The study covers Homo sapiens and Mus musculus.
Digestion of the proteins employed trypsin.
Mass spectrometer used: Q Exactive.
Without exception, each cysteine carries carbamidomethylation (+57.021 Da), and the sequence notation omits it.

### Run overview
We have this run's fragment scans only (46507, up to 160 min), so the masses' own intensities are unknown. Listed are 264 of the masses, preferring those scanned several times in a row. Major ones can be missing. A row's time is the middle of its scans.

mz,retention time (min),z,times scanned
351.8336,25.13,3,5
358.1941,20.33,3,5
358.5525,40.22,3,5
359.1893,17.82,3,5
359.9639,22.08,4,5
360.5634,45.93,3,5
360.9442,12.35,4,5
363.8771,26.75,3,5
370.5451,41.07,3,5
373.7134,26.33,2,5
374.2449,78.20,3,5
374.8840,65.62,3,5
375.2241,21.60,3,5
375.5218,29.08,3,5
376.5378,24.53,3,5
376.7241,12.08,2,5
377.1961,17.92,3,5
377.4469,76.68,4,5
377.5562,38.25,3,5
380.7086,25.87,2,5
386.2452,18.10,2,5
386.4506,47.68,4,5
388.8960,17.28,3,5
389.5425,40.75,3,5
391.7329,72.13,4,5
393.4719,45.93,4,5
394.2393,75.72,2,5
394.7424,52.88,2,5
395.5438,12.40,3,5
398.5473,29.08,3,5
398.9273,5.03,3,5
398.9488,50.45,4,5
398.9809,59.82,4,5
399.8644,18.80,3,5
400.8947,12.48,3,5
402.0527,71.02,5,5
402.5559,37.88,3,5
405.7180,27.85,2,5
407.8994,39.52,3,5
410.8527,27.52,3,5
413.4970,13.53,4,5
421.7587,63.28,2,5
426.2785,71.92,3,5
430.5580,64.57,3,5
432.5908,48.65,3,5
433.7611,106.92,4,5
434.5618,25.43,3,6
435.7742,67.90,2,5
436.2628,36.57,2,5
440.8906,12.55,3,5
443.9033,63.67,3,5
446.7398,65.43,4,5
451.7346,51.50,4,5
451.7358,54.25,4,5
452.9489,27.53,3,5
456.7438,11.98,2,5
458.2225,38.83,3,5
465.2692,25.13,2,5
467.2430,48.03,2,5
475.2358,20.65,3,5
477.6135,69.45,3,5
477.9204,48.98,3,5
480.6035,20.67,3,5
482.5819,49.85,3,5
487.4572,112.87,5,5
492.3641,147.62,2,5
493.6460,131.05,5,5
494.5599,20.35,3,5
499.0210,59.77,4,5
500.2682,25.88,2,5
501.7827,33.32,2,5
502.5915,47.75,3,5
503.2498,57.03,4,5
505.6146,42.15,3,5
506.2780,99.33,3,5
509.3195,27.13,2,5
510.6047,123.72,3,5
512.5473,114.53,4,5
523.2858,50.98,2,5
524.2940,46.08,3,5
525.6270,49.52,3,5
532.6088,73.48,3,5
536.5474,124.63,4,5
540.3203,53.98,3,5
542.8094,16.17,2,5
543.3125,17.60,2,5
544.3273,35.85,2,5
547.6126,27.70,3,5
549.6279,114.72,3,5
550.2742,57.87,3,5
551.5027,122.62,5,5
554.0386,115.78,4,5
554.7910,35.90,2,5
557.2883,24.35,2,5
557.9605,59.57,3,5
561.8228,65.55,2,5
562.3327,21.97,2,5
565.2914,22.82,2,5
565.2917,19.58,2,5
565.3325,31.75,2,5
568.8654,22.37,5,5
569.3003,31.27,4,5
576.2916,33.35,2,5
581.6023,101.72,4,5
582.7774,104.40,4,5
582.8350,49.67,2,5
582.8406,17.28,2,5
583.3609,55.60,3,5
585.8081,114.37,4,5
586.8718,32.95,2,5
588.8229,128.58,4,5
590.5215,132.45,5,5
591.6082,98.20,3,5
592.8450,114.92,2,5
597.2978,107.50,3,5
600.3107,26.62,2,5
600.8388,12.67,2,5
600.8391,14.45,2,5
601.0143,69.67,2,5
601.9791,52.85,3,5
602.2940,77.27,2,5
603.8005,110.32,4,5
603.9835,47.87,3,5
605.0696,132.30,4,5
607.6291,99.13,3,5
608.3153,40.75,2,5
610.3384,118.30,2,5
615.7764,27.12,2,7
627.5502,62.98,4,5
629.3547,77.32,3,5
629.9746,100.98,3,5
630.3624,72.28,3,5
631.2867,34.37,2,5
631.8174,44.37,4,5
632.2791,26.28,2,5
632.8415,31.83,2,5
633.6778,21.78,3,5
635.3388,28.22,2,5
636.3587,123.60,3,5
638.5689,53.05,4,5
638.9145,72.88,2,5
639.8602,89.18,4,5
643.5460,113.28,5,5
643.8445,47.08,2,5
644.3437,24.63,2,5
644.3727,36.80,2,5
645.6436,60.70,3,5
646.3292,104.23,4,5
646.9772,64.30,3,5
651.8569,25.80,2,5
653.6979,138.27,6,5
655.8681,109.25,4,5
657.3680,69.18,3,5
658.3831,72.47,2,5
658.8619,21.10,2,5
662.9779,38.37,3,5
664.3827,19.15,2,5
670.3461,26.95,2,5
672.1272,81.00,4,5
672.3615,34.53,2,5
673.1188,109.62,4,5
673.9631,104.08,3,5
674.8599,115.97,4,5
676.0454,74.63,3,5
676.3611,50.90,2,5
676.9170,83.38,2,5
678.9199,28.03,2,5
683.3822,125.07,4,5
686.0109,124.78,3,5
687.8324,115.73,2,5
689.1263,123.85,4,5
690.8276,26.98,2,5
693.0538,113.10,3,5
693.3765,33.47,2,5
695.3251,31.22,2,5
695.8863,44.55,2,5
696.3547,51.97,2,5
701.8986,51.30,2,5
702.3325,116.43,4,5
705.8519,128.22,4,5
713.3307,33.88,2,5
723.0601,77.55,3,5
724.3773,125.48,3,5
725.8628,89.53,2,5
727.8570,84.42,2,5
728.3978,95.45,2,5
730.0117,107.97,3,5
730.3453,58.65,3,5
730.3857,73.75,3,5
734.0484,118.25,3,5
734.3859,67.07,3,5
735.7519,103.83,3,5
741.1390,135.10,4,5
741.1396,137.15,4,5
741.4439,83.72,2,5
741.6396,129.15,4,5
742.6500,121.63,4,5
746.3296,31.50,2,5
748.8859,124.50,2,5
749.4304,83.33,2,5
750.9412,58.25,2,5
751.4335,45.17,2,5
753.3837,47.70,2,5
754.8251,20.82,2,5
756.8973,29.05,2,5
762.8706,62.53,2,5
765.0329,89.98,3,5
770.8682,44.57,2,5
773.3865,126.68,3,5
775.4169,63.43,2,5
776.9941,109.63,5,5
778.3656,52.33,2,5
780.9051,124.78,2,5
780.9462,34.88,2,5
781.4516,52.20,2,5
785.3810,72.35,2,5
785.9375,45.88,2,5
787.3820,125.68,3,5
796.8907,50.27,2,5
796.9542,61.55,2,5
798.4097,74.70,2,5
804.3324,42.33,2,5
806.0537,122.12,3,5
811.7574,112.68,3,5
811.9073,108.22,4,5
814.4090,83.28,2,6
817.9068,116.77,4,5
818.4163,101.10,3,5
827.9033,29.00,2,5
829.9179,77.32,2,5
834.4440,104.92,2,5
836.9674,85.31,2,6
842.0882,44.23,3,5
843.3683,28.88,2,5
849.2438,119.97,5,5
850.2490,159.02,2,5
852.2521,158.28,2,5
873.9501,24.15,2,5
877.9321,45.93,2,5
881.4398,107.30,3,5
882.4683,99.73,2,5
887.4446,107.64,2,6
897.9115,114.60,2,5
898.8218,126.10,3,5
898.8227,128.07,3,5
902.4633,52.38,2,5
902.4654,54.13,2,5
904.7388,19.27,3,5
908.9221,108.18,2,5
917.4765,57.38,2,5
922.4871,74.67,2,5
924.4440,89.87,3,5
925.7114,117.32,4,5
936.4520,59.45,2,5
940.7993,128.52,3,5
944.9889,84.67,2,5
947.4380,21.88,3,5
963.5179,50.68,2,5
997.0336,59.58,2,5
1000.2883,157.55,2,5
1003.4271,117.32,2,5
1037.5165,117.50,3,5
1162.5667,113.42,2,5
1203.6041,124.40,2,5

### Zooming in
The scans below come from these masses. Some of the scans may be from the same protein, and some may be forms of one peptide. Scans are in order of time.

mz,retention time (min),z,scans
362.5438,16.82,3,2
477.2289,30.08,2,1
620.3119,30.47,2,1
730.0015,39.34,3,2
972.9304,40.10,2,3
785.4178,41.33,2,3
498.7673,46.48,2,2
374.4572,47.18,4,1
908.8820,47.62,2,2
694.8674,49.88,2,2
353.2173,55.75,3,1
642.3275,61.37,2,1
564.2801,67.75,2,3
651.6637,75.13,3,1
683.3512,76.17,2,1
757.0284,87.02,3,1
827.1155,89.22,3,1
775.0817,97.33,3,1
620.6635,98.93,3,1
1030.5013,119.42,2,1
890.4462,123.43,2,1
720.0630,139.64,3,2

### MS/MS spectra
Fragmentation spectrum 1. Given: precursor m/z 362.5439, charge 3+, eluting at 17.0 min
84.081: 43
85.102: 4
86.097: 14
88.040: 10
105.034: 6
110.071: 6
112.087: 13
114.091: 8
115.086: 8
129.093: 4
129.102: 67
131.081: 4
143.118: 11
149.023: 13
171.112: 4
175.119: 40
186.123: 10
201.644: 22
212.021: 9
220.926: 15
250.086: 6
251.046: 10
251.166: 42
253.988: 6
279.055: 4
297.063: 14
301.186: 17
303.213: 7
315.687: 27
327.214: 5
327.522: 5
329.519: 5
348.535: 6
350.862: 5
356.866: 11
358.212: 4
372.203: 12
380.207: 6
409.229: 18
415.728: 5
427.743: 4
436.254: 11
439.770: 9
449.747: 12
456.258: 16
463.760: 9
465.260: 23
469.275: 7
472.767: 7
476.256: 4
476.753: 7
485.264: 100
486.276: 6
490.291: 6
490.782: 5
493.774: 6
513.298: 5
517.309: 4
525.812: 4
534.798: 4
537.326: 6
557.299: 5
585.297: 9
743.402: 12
Interpreted peaks:
mz,ion
175.119,y1 +R
251.166,y4^2+ +GLR
315.687,y5^2+ +E
380.207,y6^2+ +E
493.774,y8^2+ +AR
329.519,y8^3+
171.112,b2 +VA
327.214,b3 +R
456.258,b4 +E
585.297,b5 +E
449.747,y7-NH3^2+
485.264,y8-NH3^2+
143.118,a2
557.299,a5
356.866,prec-NH3^3+
86.097,imm. L/I
112.087,imm. R-NH3
Suggested sequence: VAREEGLRR
Estimated confidence: 99%
Competing matches: none in contention
Source protein: Mitochondrial dicarboxylate carrier (SLC25A10, Q9UBX3)

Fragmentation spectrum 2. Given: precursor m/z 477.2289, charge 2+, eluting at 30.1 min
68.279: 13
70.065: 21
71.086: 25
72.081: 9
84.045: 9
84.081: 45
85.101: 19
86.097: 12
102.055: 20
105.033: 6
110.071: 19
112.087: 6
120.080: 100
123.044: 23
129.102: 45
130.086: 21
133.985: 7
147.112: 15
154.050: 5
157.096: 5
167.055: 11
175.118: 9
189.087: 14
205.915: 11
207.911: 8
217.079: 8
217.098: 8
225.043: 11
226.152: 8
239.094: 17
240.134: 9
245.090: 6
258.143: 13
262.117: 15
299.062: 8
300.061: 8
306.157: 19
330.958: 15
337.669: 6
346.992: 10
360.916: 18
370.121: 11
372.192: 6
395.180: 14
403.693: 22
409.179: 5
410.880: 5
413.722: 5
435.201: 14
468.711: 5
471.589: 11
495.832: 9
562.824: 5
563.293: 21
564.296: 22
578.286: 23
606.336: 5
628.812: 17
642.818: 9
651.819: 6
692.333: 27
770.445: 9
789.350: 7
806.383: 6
Interpreted peaks:
mz,ion
175.118,y1 +R
306.157,y2 +M
435.201,y3 +E
563.293,y4 +K
692.333,y5 +E
806.383,y6 +N
403.693,y6^2+
262.117,b2 +FN
337.669,y5-H2O^2+
789.350,y6-NH3
395.180,y6-NH3^2+
245.090,b2-NH3
468.711,prec-NH3^2+
84.045,imm. E-H2O
84.081,imm. K-NH3
102.055,imm. E
112.087,imm. R-NH3
120.080,imm. F
Suggested sequence: FNEKEMR
Estimated confidence: 99%
Competing matches: none in contention
Source protein: 1-acyl-sn-glycerol-3-phosphate acyltransferase epsilon (AGPAT5, Q9NUQ2)

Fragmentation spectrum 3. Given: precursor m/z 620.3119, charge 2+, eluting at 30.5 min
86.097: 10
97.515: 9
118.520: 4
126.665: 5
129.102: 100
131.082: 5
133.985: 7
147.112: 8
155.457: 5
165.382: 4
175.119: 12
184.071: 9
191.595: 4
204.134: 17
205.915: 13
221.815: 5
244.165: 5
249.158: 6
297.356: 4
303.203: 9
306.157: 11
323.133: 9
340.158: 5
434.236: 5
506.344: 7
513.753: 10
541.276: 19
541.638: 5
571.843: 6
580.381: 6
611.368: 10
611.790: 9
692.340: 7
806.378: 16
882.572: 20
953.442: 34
Compared with scan 2, the neutral mass is about 286.17 Da heavier. Recurring here: scan 2's y1, y2, y5 and y6.
Interpreted peaks:
mz,ion
175.119,y1 +R
306.157,y2 +M
692.340,y5 +EKE
806.378,y6 +N
953.442,y7 +F
541.276,y8^2+ +K
434.236,b4
131.082,a2
611.790,prec-NH3^2+
Suggested sequence: SAKFNEKEMR
Estimated confidence: 99%
Competing matches: none in contention
Source protein: 1-acyl-sn-glycerol-3-phosphate acyltransferase epsilon (AGPAT5, Q9NUQ2)

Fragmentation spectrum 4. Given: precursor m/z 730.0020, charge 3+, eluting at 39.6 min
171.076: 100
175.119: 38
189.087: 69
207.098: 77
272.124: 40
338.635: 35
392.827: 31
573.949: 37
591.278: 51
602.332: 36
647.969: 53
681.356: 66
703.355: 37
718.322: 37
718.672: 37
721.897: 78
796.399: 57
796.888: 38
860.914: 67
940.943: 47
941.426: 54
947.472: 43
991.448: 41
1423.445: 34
Interpreted peaks:
mz,ion
207.098,y2 +ST
602.332,b5
947.472,b8 +TED
681.356,b12^2+
796.399,b14^2+ +TE
860.914,b15^2+ +E
940.943,b16^2+ +C
991.448,b17^2+ +T
189.087,y2-H2O
Suggested sequence: SRKMVTEDQSKATEECTST
Estimated confidence: 90%
Competing matches: none in contention
Source protein: Large ribosomal subunit protein mL39 (MRPL39, Q9NYK5)

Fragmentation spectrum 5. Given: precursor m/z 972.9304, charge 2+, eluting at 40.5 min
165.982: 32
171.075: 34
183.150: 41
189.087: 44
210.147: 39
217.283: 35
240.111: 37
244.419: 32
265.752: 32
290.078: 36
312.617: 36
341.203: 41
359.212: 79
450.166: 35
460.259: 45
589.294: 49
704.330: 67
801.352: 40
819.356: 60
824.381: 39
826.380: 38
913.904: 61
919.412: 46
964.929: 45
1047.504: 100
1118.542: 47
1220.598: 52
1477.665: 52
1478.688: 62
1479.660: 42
Interpreted peaks:
mz,ion
359.212,b3 +KMV
460.259,b4 +T
589.294,b5 +E
704.330,b6 +D
919.412,b8 +QS
1047.504,b9 +K
1118.542,b10 +A
1477.665,b13 +TEE
819.356,b14^2+ +C
189.087,y2-H2O
450.166,y4-H2O
341.203,b3-H2O
290.078,int(EC)
Suggested sequence: KMVTEDQSKATEECTST
Estimated confidence: 99%
Competing matches: none in contention
Source protein: Large ribosomal subunit protein mL39 (MRPL39, Q9NYK5)

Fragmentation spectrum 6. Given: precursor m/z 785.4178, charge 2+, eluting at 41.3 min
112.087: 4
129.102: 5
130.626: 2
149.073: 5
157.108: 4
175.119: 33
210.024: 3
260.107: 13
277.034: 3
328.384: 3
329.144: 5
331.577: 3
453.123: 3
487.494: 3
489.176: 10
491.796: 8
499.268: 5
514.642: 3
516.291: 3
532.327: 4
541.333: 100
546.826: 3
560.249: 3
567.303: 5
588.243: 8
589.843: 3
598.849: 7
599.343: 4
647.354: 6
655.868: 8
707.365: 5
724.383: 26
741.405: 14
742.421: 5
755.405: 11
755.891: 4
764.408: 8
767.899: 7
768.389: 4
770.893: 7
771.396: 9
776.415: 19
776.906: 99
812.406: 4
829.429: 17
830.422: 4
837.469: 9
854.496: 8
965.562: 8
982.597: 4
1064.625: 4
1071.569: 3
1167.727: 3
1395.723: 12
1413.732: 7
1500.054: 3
Interpreted peaks:
mz,ion
175.119,y1 +R
516.291,y4 +GQR
741.405,y6 +PQ
854.496,y7 +L
982.597,y8 +K
491.796,y8^2+
541.333,y9^2+ +V
598.849,y10^2+ +D
655.868,y11^2+ +N
260.107,b2 +MQ
489.176,b4 +ND
588.243,b5 +V
829.429,b7 +KL
1395.723,b12
157.108,y1-H2O
499.268,y4-NH3
724.383,y6-NH3
837.469,y7-NH3
965.562,y8-NH3
1064.625,y9-NH3
589.843,y10-H2O^2+
647.354,y11-NH3^2+
812.406,b7-NH3
560.249,a5
776.415,prec-H2O^2+
776.906,prec-NH3^2+
329.144,int(NDV)
567.303,int(PQGQR)
112.087,imm. R-NH3
Suggested sequence: MQNDVKLPQGQRR
Estimated confidence: 99%
Competing matches: none in contention
Source protein: Mitochondrial dicarboxylate carrier (SLC25A10, Q9UBX3)

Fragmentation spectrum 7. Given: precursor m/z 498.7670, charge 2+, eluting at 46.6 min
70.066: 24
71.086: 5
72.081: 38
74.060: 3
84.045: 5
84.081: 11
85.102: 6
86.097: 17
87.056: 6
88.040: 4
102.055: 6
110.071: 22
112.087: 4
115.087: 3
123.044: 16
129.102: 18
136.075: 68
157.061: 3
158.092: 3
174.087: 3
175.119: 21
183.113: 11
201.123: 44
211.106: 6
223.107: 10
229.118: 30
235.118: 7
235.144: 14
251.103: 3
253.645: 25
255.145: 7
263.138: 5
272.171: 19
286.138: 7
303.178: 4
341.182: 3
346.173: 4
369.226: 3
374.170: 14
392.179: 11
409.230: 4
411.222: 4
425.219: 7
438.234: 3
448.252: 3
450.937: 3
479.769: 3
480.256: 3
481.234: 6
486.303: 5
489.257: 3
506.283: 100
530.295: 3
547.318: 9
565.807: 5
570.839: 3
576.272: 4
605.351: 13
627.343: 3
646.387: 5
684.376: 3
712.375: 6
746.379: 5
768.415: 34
Interpreted peaks:
mz,ion
175.119,y1 +R
272.171,y2 +P
409.230,y3 +H
506.283,y4 +P
253.645,y4^2+
605.351,y5 +V
303.178,y5^2+
768.415,y6 +Y
229.118,b2 +EV
392.179,b3 +Y
158.092,y1-NH3
255.145,y2-NH3
489.257,y4-NH3
211.106,b2-H2O
374.170,b3-H2O
102.055,a1
201.123,a2
235.118,int(PH)
235.144,int(VY-CO)
263.138,int(VY)
70.066,imm. P
72.081,imm. V
84.045,imm. E-H2O
110.071,imm. H
112.087,imm. R-NH3
136.075,imm. Y
Suggested sequence: EVYVPHPR
Estimated confidence: 99%
Competing matches: none in contention
Source protein: Large ribosomal subunit protein bL27m (MRPL27, Q9P0M9)
Another precursor seems to contribute: RLAQDGAHVVVSSR [z=3] - y4 448.252, y5 547.318, y6 646.387, b7 712.375

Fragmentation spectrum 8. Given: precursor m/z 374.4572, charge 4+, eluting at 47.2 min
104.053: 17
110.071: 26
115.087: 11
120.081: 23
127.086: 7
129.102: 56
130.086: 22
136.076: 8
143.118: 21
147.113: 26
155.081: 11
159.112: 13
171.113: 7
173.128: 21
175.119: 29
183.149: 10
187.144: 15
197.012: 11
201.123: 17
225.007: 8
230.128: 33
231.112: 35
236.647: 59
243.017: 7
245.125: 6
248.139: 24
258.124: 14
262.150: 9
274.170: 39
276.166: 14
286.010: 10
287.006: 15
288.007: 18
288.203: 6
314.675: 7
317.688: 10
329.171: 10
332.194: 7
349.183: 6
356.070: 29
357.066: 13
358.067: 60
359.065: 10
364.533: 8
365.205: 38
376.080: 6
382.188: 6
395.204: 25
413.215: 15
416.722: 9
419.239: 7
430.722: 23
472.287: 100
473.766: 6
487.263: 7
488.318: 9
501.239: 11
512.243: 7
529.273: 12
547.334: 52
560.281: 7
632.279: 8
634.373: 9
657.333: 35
Interpreted peaks:
mz,ion
147.113,y1 +K
413.215,y3 +HE
560.281,y4 +F
657.333,y5 +P
329.171,y5^2+
171.113,b2 +VA
314.675,b7^2+
129.102,y1-H2O
130.086,y1-NH3
395.204,y3-H2O
143.118,a2
110.071,imm. H
120.081,imm. F
Suggested sequence: VAKGSQGPLPFHEK
Estimated confidence: 90%
Competing matches: none in contention
Source protein: Mitochondrial dicarboxylate carrier (SLC25A10, Q9UBX3)

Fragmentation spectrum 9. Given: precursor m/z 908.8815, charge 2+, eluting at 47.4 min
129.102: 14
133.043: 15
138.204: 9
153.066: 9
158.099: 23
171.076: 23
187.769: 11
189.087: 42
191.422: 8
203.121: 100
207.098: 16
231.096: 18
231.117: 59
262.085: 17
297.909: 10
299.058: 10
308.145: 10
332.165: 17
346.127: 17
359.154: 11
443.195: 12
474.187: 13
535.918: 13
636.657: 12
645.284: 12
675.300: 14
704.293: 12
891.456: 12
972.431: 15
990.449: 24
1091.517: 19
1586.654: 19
Compared with scan 5, the neutral mass is about 128.10 Da lighter. Shifted by that mass: scan 5's b3 to 231.117 (b2 here), b4 to 332.165 (b3 here), b10 to 990.449 (b9 here).
Interpreted peaks:
mz,ion
207.098,y2 +ST
308.145,y3 +T
1586.654,y14
231.117,b2 +MV
332.165,b3 +T
704.293,b6 +EDQ
990.449,b9 +SKA
675.300,b12^2+ +TEE
189.087,y2-H2O
443.195,b4-H2O
203.121,a2
231.096,int(TE)
262.085,int(CT)
346.127,int(TED)
474.187,int(TEDQ)
133.043,imm. C(cam)
Suggested sequence: MVTEDQSKATEECTST
Estimated confidence: 99%
Competing matches: none in contention
Source protein: Large ribosomal subunit protein mL39 (MRPL39, Q9NYK5)

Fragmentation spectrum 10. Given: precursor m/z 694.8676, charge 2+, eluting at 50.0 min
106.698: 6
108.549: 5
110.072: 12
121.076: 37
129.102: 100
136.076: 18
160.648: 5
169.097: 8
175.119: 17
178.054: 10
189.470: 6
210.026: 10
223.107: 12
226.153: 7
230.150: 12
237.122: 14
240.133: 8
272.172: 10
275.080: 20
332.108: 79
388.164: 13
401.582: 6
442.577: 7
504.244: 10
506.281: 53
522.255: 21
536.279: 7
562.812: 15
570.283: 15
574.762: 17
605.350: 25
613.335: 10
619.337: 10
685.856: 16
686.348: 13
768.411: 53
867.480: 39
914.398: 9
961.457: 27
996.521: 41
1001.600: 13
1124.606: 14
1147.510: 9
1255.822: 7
Against scan 7, the neutral mass is about 392.20 Da heavier. Shared peaks include that scan's y1, y2, y4, y5 and y6.
Interpreted peaks:
mz,ion
175.119,y1 +R
272.172,y2 +P
506.281,y4 +PH
605.350,y5 +V
768.411,y6 +Y
867.480,y7 +V
996.521,y8 +E
562.812,y9^2+ +K
613.335,y10^2+ +T
522.255,b4
504.244,b4-H2O
237.122,a2
685.856,prec-H2O^2+
686.348,prec-NH3^2+
230.150,int(TK)
110.072,imm. H
136.076,imm. Y
Suggested sequence: YTKEVYVPHPR
Estimated confidence: 99%
Competing matches: none in contention
Source protein: Large ribosomal subunit protein bL27m (MRPL27, Q9P0M9)

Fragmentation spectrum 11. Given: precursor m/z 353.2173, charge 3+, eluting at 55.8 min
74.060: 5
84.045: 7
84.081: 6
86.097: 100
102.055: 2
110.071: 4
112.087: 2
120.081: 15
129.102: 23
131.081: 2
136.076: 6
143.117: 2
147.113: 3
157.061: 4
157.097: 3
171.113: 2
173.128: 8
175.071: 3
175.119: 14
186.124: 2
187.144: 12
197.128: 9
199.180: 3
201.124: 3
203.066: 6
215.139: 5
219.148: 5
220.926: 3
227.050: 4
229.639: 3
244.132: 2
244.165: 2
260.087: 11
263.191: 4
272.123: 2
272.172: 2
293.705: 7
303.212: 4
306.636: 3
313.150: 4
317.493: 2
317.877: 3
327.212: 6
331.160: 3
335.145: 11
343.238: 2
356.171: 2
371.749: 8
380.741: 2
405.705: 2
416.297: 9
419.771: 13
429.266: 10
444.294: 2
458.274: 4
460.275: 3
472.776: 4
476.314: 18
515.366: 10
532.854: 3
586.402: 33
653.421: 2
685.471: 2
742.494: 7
Interpreted peaks:
mz,ion
147.113,y1 +K
74.060,y1^2+
303.212,y2 +R
416.297,y3 +L
515.366,y4 +V
742.494,y6 +IN
371.749,y6^2+
429.266,y7^2+ +D
201.124,b2 +SL
129.102,y1-H2O
173.128,a2
84.081,imm. K-NH3
86.097,imm. L/I
112.087,imm. R-NH3
Suggested sequence: SLDINVLRK
Estimated confidence: 99%
Competing matches: none in contention
Source protein: Stromal membrane-associated protein 2 (Smap2, Q7TN29, Mus musculus)

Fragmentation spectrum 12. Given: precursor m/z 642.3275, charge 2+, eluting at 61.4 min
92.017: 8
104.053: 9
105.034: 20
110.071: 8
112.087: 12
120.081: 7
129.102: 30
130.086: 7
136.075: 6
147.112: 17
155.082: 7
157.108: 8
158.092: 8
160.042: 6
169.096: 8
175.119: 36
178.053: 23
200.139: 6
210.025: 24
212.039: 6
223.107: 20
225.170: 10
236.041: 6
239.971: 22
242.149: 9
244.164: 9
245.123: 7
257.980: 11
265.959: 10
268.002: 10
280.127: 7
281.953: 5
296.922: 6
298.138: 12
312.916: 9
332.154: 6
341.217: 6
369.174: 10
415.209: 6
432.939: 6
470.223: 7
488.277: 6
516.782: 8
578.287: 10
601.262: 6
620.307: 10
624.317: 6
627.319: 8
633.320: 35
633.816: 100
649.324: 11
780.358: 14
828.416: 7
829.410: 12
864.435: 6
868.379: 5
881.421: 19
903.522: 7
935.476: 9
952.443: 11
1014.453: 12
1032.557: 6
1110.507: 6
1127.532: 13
Interpreted peaks:
mz,ion
175.119,y1 +R
780.358,y8
1014.453,y10 +FS
1127.532,y11 +L
864.435,b8
935.476,b9 +A
157.108,y1-H2O
158.092,y1-NH3
245.123,y2-NH3
332.154,y3-NH3
1110.507,y11-NH3
633.320,prec-H2O^2+
633.816,prec-NH3^2+
104.053,imm. M
112.087,imm. R-NH3
120.081,imm. F
Suggested sequence: RLFSGATMASSR
Estimated confidence: 99%
Competing matches: none in contention
Source protein: Mitochondrial dicarboxylate carrier (SLC25A10, Q9UBX3)

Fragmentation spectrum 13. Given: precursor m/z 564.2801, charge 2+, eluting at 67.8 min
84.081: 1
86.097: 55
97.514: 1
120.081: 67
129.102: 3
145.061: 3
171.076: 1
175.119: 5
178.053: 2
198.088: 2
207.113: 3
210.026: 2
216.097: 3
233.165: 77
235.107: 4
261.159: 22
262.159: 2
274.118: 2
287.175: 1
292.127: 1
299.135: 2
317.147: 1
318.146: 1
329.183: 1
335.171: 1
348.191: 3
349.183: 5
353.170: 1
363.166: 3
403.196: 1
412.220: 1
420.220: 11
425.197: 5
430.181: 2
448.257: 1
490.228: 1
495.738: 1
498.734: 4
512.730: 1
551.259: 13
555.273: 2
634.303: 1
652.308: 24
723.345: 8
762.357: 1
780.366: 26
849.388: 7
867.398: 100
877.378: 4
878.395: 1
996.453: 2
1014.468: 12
Against scan 12, the neutral mass is about 156.09 Da lighter. The peaks in common include scan 12's y1, y8 and y10.
Interpreted peaks:
mz,ion
175.119,y1 +R
349.183,y3 +SS
420.220,y4 +A
551.259,y5 +M
652.308,y6 +T
723.345,y7 +A
780.366,y8 +G
867.398,y9 +S
1014.468,y10 +F
261.159,b2 +LF
348.191,b3 +S
403.196,y4-NH3
634.303,y6-H2O
318.146,y6-NH3^2+
353.170,y7-H2O^2+
762.357,y8-H2O
849.388,y9-H2O
425.197,y9-H2O^2+
996.453,y10-H2O
498.734,y10-H2O^2+
233.165,a2
555.273,prec-H2O^2+
145.061,int(SG)
198.088,int(SGA-H2O)
207.113,int(FS-CO)
216.097,int(SGA)
235.107,int(FS)
274.118,int(FSG-H2O)
292.127,int(FSG)
317.147,int(SGAT)
363.166,int(FSGA)
86.097,imm. L/I
120.081,imm. F
Suggested sequence: LFSGATMASSR
Estimated confidence: 99%
Competing matches: none in contention
Source protein: Mitochondrial dicarboxylate carrier (SLC25A10, Q9UBX3)

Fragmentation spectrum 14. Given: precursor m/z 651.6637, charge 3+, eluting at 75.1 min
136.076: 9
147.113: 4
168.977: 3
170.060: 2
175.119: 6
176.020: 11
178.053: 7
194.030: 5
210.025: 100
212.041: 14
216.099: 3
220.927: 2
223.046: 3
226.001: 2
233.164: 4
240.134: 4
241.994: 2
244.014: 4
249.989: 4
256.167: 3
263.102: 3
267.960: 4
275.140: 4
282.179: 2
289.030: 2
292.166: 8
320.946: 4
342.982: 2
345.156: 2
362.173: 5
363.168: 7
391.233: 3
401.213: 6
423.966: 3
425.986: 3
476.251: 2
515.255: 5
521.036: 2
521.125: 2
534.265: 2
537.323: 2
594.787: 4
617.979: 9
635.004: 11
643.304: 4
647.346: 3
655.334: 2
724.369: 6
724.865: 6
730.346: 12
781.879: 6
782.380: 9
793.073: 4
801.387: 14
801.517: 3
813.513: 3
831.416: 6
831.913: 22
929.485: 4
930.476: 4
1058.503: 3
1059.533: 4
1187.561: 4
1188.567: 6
Interpreted peaks:
mz,ion
175.119,y1 +R
401.213,y3 +PE
515.255,y4 +N
643.304,y5 +Q
730.346,y6 +S
801.387,y7 +A
929.485,y8 +K
1058.503,y9 +E
1187.561,y10 +E
724.369,y12^2+ +FI
781.879,y13^2+ +D
831.416,y14^2+ +V
292.166,b2 +YK
391.233,b3 +V
275.140,b2-NH3
362.173,int(VDF)
136.076,imm. Y
724.865,y12^2+ isotope
782.380,y13^2+ isotope
Suggested sequence: YKVDFIEEKASQNPER
Estimated confidence: 99%
Competing matches: none in contention
Source protein: Large ribosomal subunit protein mL39 (MRPL39, Q9NYK5)

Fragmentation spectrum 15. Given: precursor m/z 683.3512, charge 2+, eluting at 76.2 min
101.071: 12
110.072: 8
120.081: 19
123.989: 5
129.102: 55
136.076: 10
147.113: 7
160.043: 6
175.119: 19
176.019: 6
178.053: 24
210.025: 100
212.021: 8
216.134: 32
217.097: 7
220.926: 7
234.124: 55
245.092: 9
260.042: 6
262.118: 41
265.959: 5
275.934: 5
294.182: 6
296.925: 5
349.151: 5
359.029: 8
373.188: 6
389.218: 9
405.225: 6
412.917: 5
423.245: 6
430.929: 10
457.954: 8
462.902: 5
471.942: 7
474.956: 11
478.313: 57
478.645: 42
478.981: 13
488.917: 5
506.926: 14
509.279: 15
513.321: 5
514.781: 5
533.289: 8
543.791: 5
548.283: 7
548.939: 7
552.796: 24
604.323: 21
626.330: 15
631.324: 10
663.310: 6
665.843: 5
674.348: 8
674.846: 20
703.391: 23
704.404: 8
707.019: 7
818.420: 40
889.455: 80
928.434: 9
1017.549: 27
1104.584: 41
Interpreted peaks:
mz,ion
175.119,y1 +R
405.225,y3 +MV
533.289,y4 +Q
604.323,y5 +A
703.391,y6 +V
818.420,y7 +D
889.455,y8 +A
1017.549,y9 +K
509.279,y9^2+
1104.584,y10 +S
552.796,y10^2+
626.330,y11^2+ +F
262.118,b2 +NF
349.151,b3 +S
548.283,b5 +KA
663.310,b6 +D
543.791,y10-H2O^2+
245.092,b2-NH3
234.124,a2
674.348,prec-H2O^2+
216.134,int(SK)
101.071,imm. Q
120.081,imm. F
Suggested sequence: NFSKADVAQMVR
Estimated confidence: 99%
Competing matches: none in contention
Source protein: Transcription termination factor 3, mitochondrial (MTERF3, Q96E29)

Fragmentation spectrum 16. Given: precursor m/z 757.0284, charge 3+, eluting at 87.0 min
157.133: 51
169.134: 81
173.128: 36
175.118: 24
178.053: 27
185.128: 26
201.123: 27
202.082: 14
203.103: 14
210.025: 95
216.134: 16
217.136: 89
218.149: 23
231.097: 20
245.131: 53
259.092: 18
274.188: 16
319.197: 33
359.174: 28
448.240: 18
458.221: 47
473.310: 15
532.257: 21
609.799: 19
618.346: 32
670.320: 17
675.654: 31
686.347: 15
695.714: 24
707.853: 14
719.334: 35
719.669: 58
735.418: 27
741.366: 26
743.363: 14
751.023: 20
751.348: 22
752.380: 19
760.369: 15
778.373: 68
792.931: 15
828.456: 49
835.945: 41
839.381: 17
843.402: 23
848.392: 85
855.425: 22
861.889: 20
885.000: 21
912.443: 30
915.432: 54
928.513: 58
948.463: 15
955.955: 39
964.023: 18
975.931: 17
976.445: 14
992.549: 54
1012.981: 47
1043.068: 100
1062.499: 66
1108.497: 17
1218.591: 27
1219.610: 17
Interpreted peaks:
mz,ion
218.149,y2 +AK
319.197,y3 +T
448.240,y4 +E
618.346,y6 +AV
778.373,y7 +C
915.432,y8 +H
458.221,y8^2+
1062.499,y9 +F
1218.591,y11 +GV
609.799,y11^2+
848.392,y15^2+
912.443,y16^2+ +K
955.955,y17^2+ +S
1012.981,y18^2+ +N
675.654,y18^3+
719.334,y19^3+ +M
245.131,b2 +LM
359.174,b3 +N
760.369,b7
1108.497,b10 +YQG
861.889,b15^2+
201.123,y2-NH3
839.381,y15-H2O^2+
217.136,a2
751.023,prec-H2O^3+
751.348,prec-NH3^3+
202.082,int(NS)
203.103,int(ET-CO)
216.134,int(SK)
231.097,int(ET)
719.669,y19^3+ isotope
Suggested sequence: LMNSKGEYQGVFHCAVETAK
Estimated confidence: 99%
Competing matches: none in contention
Source protein: Mitochondrial dicarboxylate carrier (SLC25A10, Q9UBX3)

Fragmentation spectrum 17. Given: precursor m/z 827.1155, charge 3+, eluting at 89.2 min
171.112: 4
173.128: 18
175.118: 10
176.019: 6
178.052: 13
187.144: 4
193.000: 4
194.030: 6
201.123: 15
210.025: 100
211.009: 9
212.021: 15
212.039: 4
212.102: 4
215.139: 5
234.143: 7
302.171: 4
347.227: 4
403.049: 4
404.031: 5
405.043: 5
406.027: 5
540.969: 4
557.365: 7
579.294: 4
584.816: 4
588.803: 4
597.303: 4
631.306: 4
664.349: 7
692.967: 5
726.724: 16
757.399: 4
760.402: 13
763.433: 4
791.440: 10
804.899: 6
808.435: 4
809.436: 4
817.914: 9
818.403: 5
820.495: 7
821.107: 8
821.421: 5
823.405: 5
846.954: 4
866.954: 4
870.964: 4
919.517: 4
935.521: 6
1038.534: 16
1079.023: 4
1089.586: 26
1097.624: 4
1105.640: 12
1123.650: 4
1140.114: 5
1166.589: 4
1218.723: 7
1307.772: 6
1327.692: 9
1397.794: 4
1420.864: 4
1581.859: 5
Interpreted peaks:
mz,ion
175.118,y1 +R
820.495,y6
935.521,y7 +D
1105.640,y9 +GL
1218.723,y10 +L
1581.859,y13 +PEH
791.440,y13^2+
919.517,y15^2+ +KQ
1089.586,y18^2+ +PNE
726.724,y18^3+
1140.114,y19^2+ +T
201.123,b2 +SI
302.171,b3 +T
631.306,b11^2+
846.954,y14-NH3^2+
821.421,b15-H2O^2+
173.128,a2
821.107,prec-H2O^3+
597.303,int(PNEKQ)
Suggested sequence: SITPNEKQPEHLGLDQYIIKR
Estimated confidence: 90%
Competing matches: none in contention
Source protein: Calcium uptake protein 1, mitochondrial (MICU1, Q9BPX6)

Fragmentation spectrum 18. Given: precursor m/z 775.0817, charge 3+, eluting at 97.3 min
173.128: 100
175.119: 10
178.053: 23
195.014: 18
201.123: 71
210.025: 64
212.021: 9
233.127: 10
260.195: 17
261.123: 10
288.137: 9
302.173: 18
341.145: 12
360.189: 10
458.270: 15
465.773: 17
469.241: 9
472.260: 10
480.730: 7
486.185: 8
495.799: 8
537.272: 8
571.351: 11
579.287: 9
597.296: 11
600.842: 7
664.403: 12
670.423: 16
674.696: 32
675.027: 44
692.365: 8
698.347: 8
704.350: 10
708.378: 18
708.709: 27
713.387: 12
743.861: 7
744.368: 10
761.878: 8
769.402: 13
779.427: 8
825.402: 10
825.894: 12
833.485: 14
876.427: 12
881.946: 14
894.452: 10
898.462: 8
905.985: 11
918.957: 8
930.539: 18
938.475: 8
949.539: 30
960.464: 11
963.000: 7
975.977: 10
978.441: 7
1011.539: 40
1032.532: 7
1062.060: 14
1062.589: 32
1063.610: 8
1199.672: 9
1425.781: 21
Relative to scan 17, the neutral mass is about 156.10 Da lighter. Shared peaks include that scan's b2 and b3. Shifted by that mass, divided by the ion's charge: scan 17's y6 to 664.403 (y5 here), y7 to 779.427 (y6 here), y9 to 949.539 (y8 here), y13 to 1425.781 (y12 here), y13^2+ to 713.387 (y12^2+ here).
Interpreted peaks:
mz,ion
260.195,y2 +IK
664.403,y5 +QYI
779.427,y6 +D
949.539,y8 +GL
1199.672,y10 +HL
1425.781,y12 +PE
713.387,y12^2+
905.985,y15^2+ +EKQ
963.000,y16^2+ +N
1011.539,y17^2+ +P
674.696,y17^3+
1062.060,y18^2+ +T
708.378,y18^3+
201.123,b2 +SI
302.173,b3 +T
898.462,b8
894.452,b16^2+
975.977,b17^2+ +Y
1032.532,b18^2+ +I
173.128,a2
769.402,prec-NH3^3+
341.145,int(PNE)
469.241,int(PNEK)
597.296,int(PNEKQ)
675.027,y17^3+ isotope
708.709,y18^3+ isotope
Suggested sequence: SITPNEKQPEHLGLDQYIIK
Estimated confidence: 99%
Competing matches: none in contention
Source protein: Calcium uptake protein 1, mitochondrial (MICU1, Q9BPX6)

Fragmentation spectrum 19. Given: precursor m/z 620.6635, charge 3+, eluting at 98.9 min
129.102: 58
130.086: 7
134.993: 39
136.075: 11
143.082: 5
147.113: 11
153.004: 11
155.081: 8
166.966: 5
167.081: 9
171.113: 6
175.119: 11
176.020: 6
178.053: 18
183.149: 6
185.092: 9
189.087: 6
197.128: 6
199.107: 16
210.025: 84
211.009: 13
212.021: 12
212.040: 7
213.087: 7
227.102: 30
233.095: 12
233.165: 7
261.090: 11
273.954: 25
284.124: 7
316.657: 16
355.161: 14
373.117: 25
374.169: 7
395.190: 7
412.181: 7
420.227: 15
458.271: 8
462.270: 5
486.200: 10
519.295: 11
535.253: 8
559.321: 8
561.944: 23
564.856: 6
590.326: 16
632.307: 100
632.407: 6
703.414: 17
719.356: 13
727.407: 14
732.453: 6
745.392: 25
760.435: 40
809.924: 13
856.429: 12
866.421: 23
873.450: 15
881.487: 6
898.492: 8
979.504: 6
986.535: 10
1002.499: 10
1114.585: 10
Interpreted peaks: no assignments
Suggested sequence: not identified
Part of the spectrum fits: AAVKGYLGPEQLPDCLK [z=3] - b2 143.082, y1 147.113, y3 420.227, y4 535.253, b6 590.326, y5 632.307, b7 703.414, y6 745.392, b8 760.435, y7 873.450, b10 986.535, y8 1002.499, b11 1114.585

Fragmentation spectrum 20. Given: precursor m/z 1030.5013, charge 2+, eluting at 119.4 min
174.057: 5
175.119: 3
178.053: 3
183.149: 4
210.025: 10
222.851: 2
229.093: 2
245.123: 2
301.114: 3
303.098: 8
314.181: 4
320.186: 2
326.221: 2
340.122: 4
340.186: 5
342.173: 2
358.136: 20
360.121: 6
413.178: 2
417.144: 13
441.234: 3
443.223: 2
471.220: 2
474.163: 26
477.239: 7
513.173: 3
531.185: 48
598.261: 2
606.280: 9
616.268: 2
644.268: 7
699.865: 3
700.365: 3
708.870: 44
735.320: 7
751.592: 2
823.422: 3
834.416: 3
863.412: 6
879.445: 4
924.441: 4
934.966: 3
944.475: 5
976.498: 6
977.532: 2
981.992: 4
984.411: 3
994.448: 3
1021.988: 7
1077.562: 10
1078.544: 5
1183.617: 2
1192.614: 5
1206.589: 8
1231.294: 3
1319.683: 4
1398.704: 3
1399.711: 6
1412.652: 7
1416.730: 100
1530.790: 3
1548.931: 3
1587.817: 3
Interpreted peaks:
mz,ion
175.119,y1 +R
477.239,y4 +SQS
606.280,y5 +E
735.320,y6 +E
863.412,y7 +K
976.498,y8 +L
1077.562,y9 +T
1206.589,y10 +E
1319.683,y11 +L
1416.730,y12 +P
708.870,y12^2+
879.445,y17^2+
174.057,b1 +[+42.0106]-M
303.098,b2 +E
360.121,b3 +G
417.144,b4 +G
474.163,b5 +G
531.185,b6 +G
644.268,b7 +I
245.123,y2-NH3
1398.704,y12-H2O
1399.711,y12-NH3
699.865,y12-H2O^2+
700.365,y12-NH3^2+
934.966,y18-H2O^2+
513.173,b6-H2O
616.268,a7
1021.988,prec-NH3^2+
229.093,int(GGGG)
301.114,int(EGGG)
340.186,int(PLE)
441.234,int(PLET)
Suggested sequence: [+42.0106]-MEGGGGIPLETLKEESQSR
Estimated confidence: 99%
Competing matches: none in contention
Source protein: ATP synthase subunit C lysine N-methyltransferase (ATPSCKMT, Q6P4H8)

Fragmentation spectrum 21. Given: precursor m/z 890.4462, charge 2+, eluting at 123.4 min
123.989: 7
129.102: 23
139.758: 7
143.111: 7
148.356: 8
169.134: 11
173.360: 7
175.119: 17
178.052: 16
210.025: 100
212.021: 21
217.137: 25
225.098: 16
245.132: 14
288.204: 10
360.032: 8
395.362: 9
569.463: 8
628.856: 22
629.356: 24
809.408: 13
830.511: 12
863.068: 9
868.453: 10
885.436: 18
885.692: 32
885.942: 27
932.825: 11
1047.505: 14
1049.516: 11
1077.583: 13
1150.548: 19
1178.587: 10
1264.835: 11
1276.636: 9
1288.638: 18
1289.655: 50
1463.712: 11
Interpreted peaks: no assignments
Suggested sequence: no reliable match

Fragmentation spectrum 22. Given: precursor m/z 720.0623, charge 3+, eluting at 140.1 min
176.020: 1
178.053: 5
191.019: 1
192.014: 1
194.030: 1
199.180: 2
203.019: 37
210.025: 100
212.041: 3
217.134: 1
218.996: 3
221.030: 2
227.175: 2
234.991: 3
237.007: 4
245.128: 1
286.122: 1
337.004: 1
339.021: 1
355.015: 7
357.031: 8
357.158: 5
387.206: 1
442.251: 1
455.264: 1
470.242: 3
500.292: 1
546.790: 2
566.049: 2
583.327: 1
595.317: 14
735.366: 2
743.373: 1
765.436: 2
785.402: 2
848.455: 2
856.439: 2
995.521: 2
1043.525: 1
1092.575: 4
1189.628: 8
Interpreted peaks: no assignments
Suggested sequence: unknown

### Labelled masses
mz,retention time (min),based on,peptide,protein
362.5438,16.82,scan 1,VAREEGLRR,SLC25A10
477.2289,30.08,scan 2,FNEKEMR,AGPAT5
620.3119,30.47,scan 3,SAKFNEKEMR,AGPAT5
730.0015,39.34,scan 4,SRKMVTEDQSKATEECTST,MRPL39
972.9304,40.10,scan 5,KMVTEDQSKATEECTST,MRPL39
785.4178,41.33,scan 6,MQNDVKLPQGQRR,SLC25A10
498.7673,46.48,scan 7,EVYVPHPR,MRPL27
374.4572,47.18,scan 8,VAKGSQGPLPFHEK,SLC25A10
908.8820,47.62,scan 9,MVTEDQSKATEECTST,MRPL39
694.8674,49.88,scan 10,YTKEVYVPHPR,MRPL27
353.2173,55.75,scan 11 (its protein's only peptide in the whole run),SLDINVLRK,Smap2 (rests on one peptide)
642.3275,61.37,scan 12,RLFSGATMASSR,SLC25A10
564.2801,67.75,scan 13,LFSGATMASSR,SLC25A10
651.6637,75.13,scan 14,YKVDFIEEKASQNPER,MRPL39
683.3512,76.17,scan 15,NFSKADVAQMVR,MTERF3
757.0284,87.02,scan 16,LMNSKGEYQGVFHCAVETAK,SLC25A10
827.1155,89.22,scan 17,SITPNEKQPEHLGLDQYIIKR,MICU1
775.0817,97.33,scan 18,SITPNEKQPEHLGLDQYIIK,MICU1
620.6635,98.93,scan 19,unlabelled,-
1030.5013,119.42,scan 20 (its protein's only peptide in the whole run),[+42.0106]-MEGGGGIPLETLKEESQSR,ATPSCKMT (rests on one peptide)
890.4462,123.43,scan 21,unlabelled,-
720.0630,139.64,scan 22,unlabelled,-

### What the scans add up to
- Scans 1, 6, 8, 12, 13 and 16: 6 peptides of Mitochondrial dicarboxylate carrier (SLC25A10, Q9UBX3). These scans cover residues 89-102, 127-139, 151-170 and 227-246 of its 287 residues.
- Scans 2 and 3: 2 peptides of 1-acyl-sn-glycerol-3-phosphate acyltransferase epsilon (AGPAT5, Q9NUQ2). These scans cover residues 144-153 of its 364 residues.
- Scans 4, 5, 9 and 14: 4 peptides of Large ribosomal subunit protein mL39 (MRPL39, Q9NYK5). These scans cover residues 235-250 and 320-338 of its 338 residues.
- Scans 7 and 10: 2 peptides of Large ribosomal subunit protein bL27m (MRPL27, Q9P0M9). These scans cover residues 99-109 of its 148 residues.
- Scans 17 and 18: 2 peptides of Calcium uptake protein 1, mitochondrial (MICU1, Q9BPX6). These scans cover residues 155-175 of its 476 residues.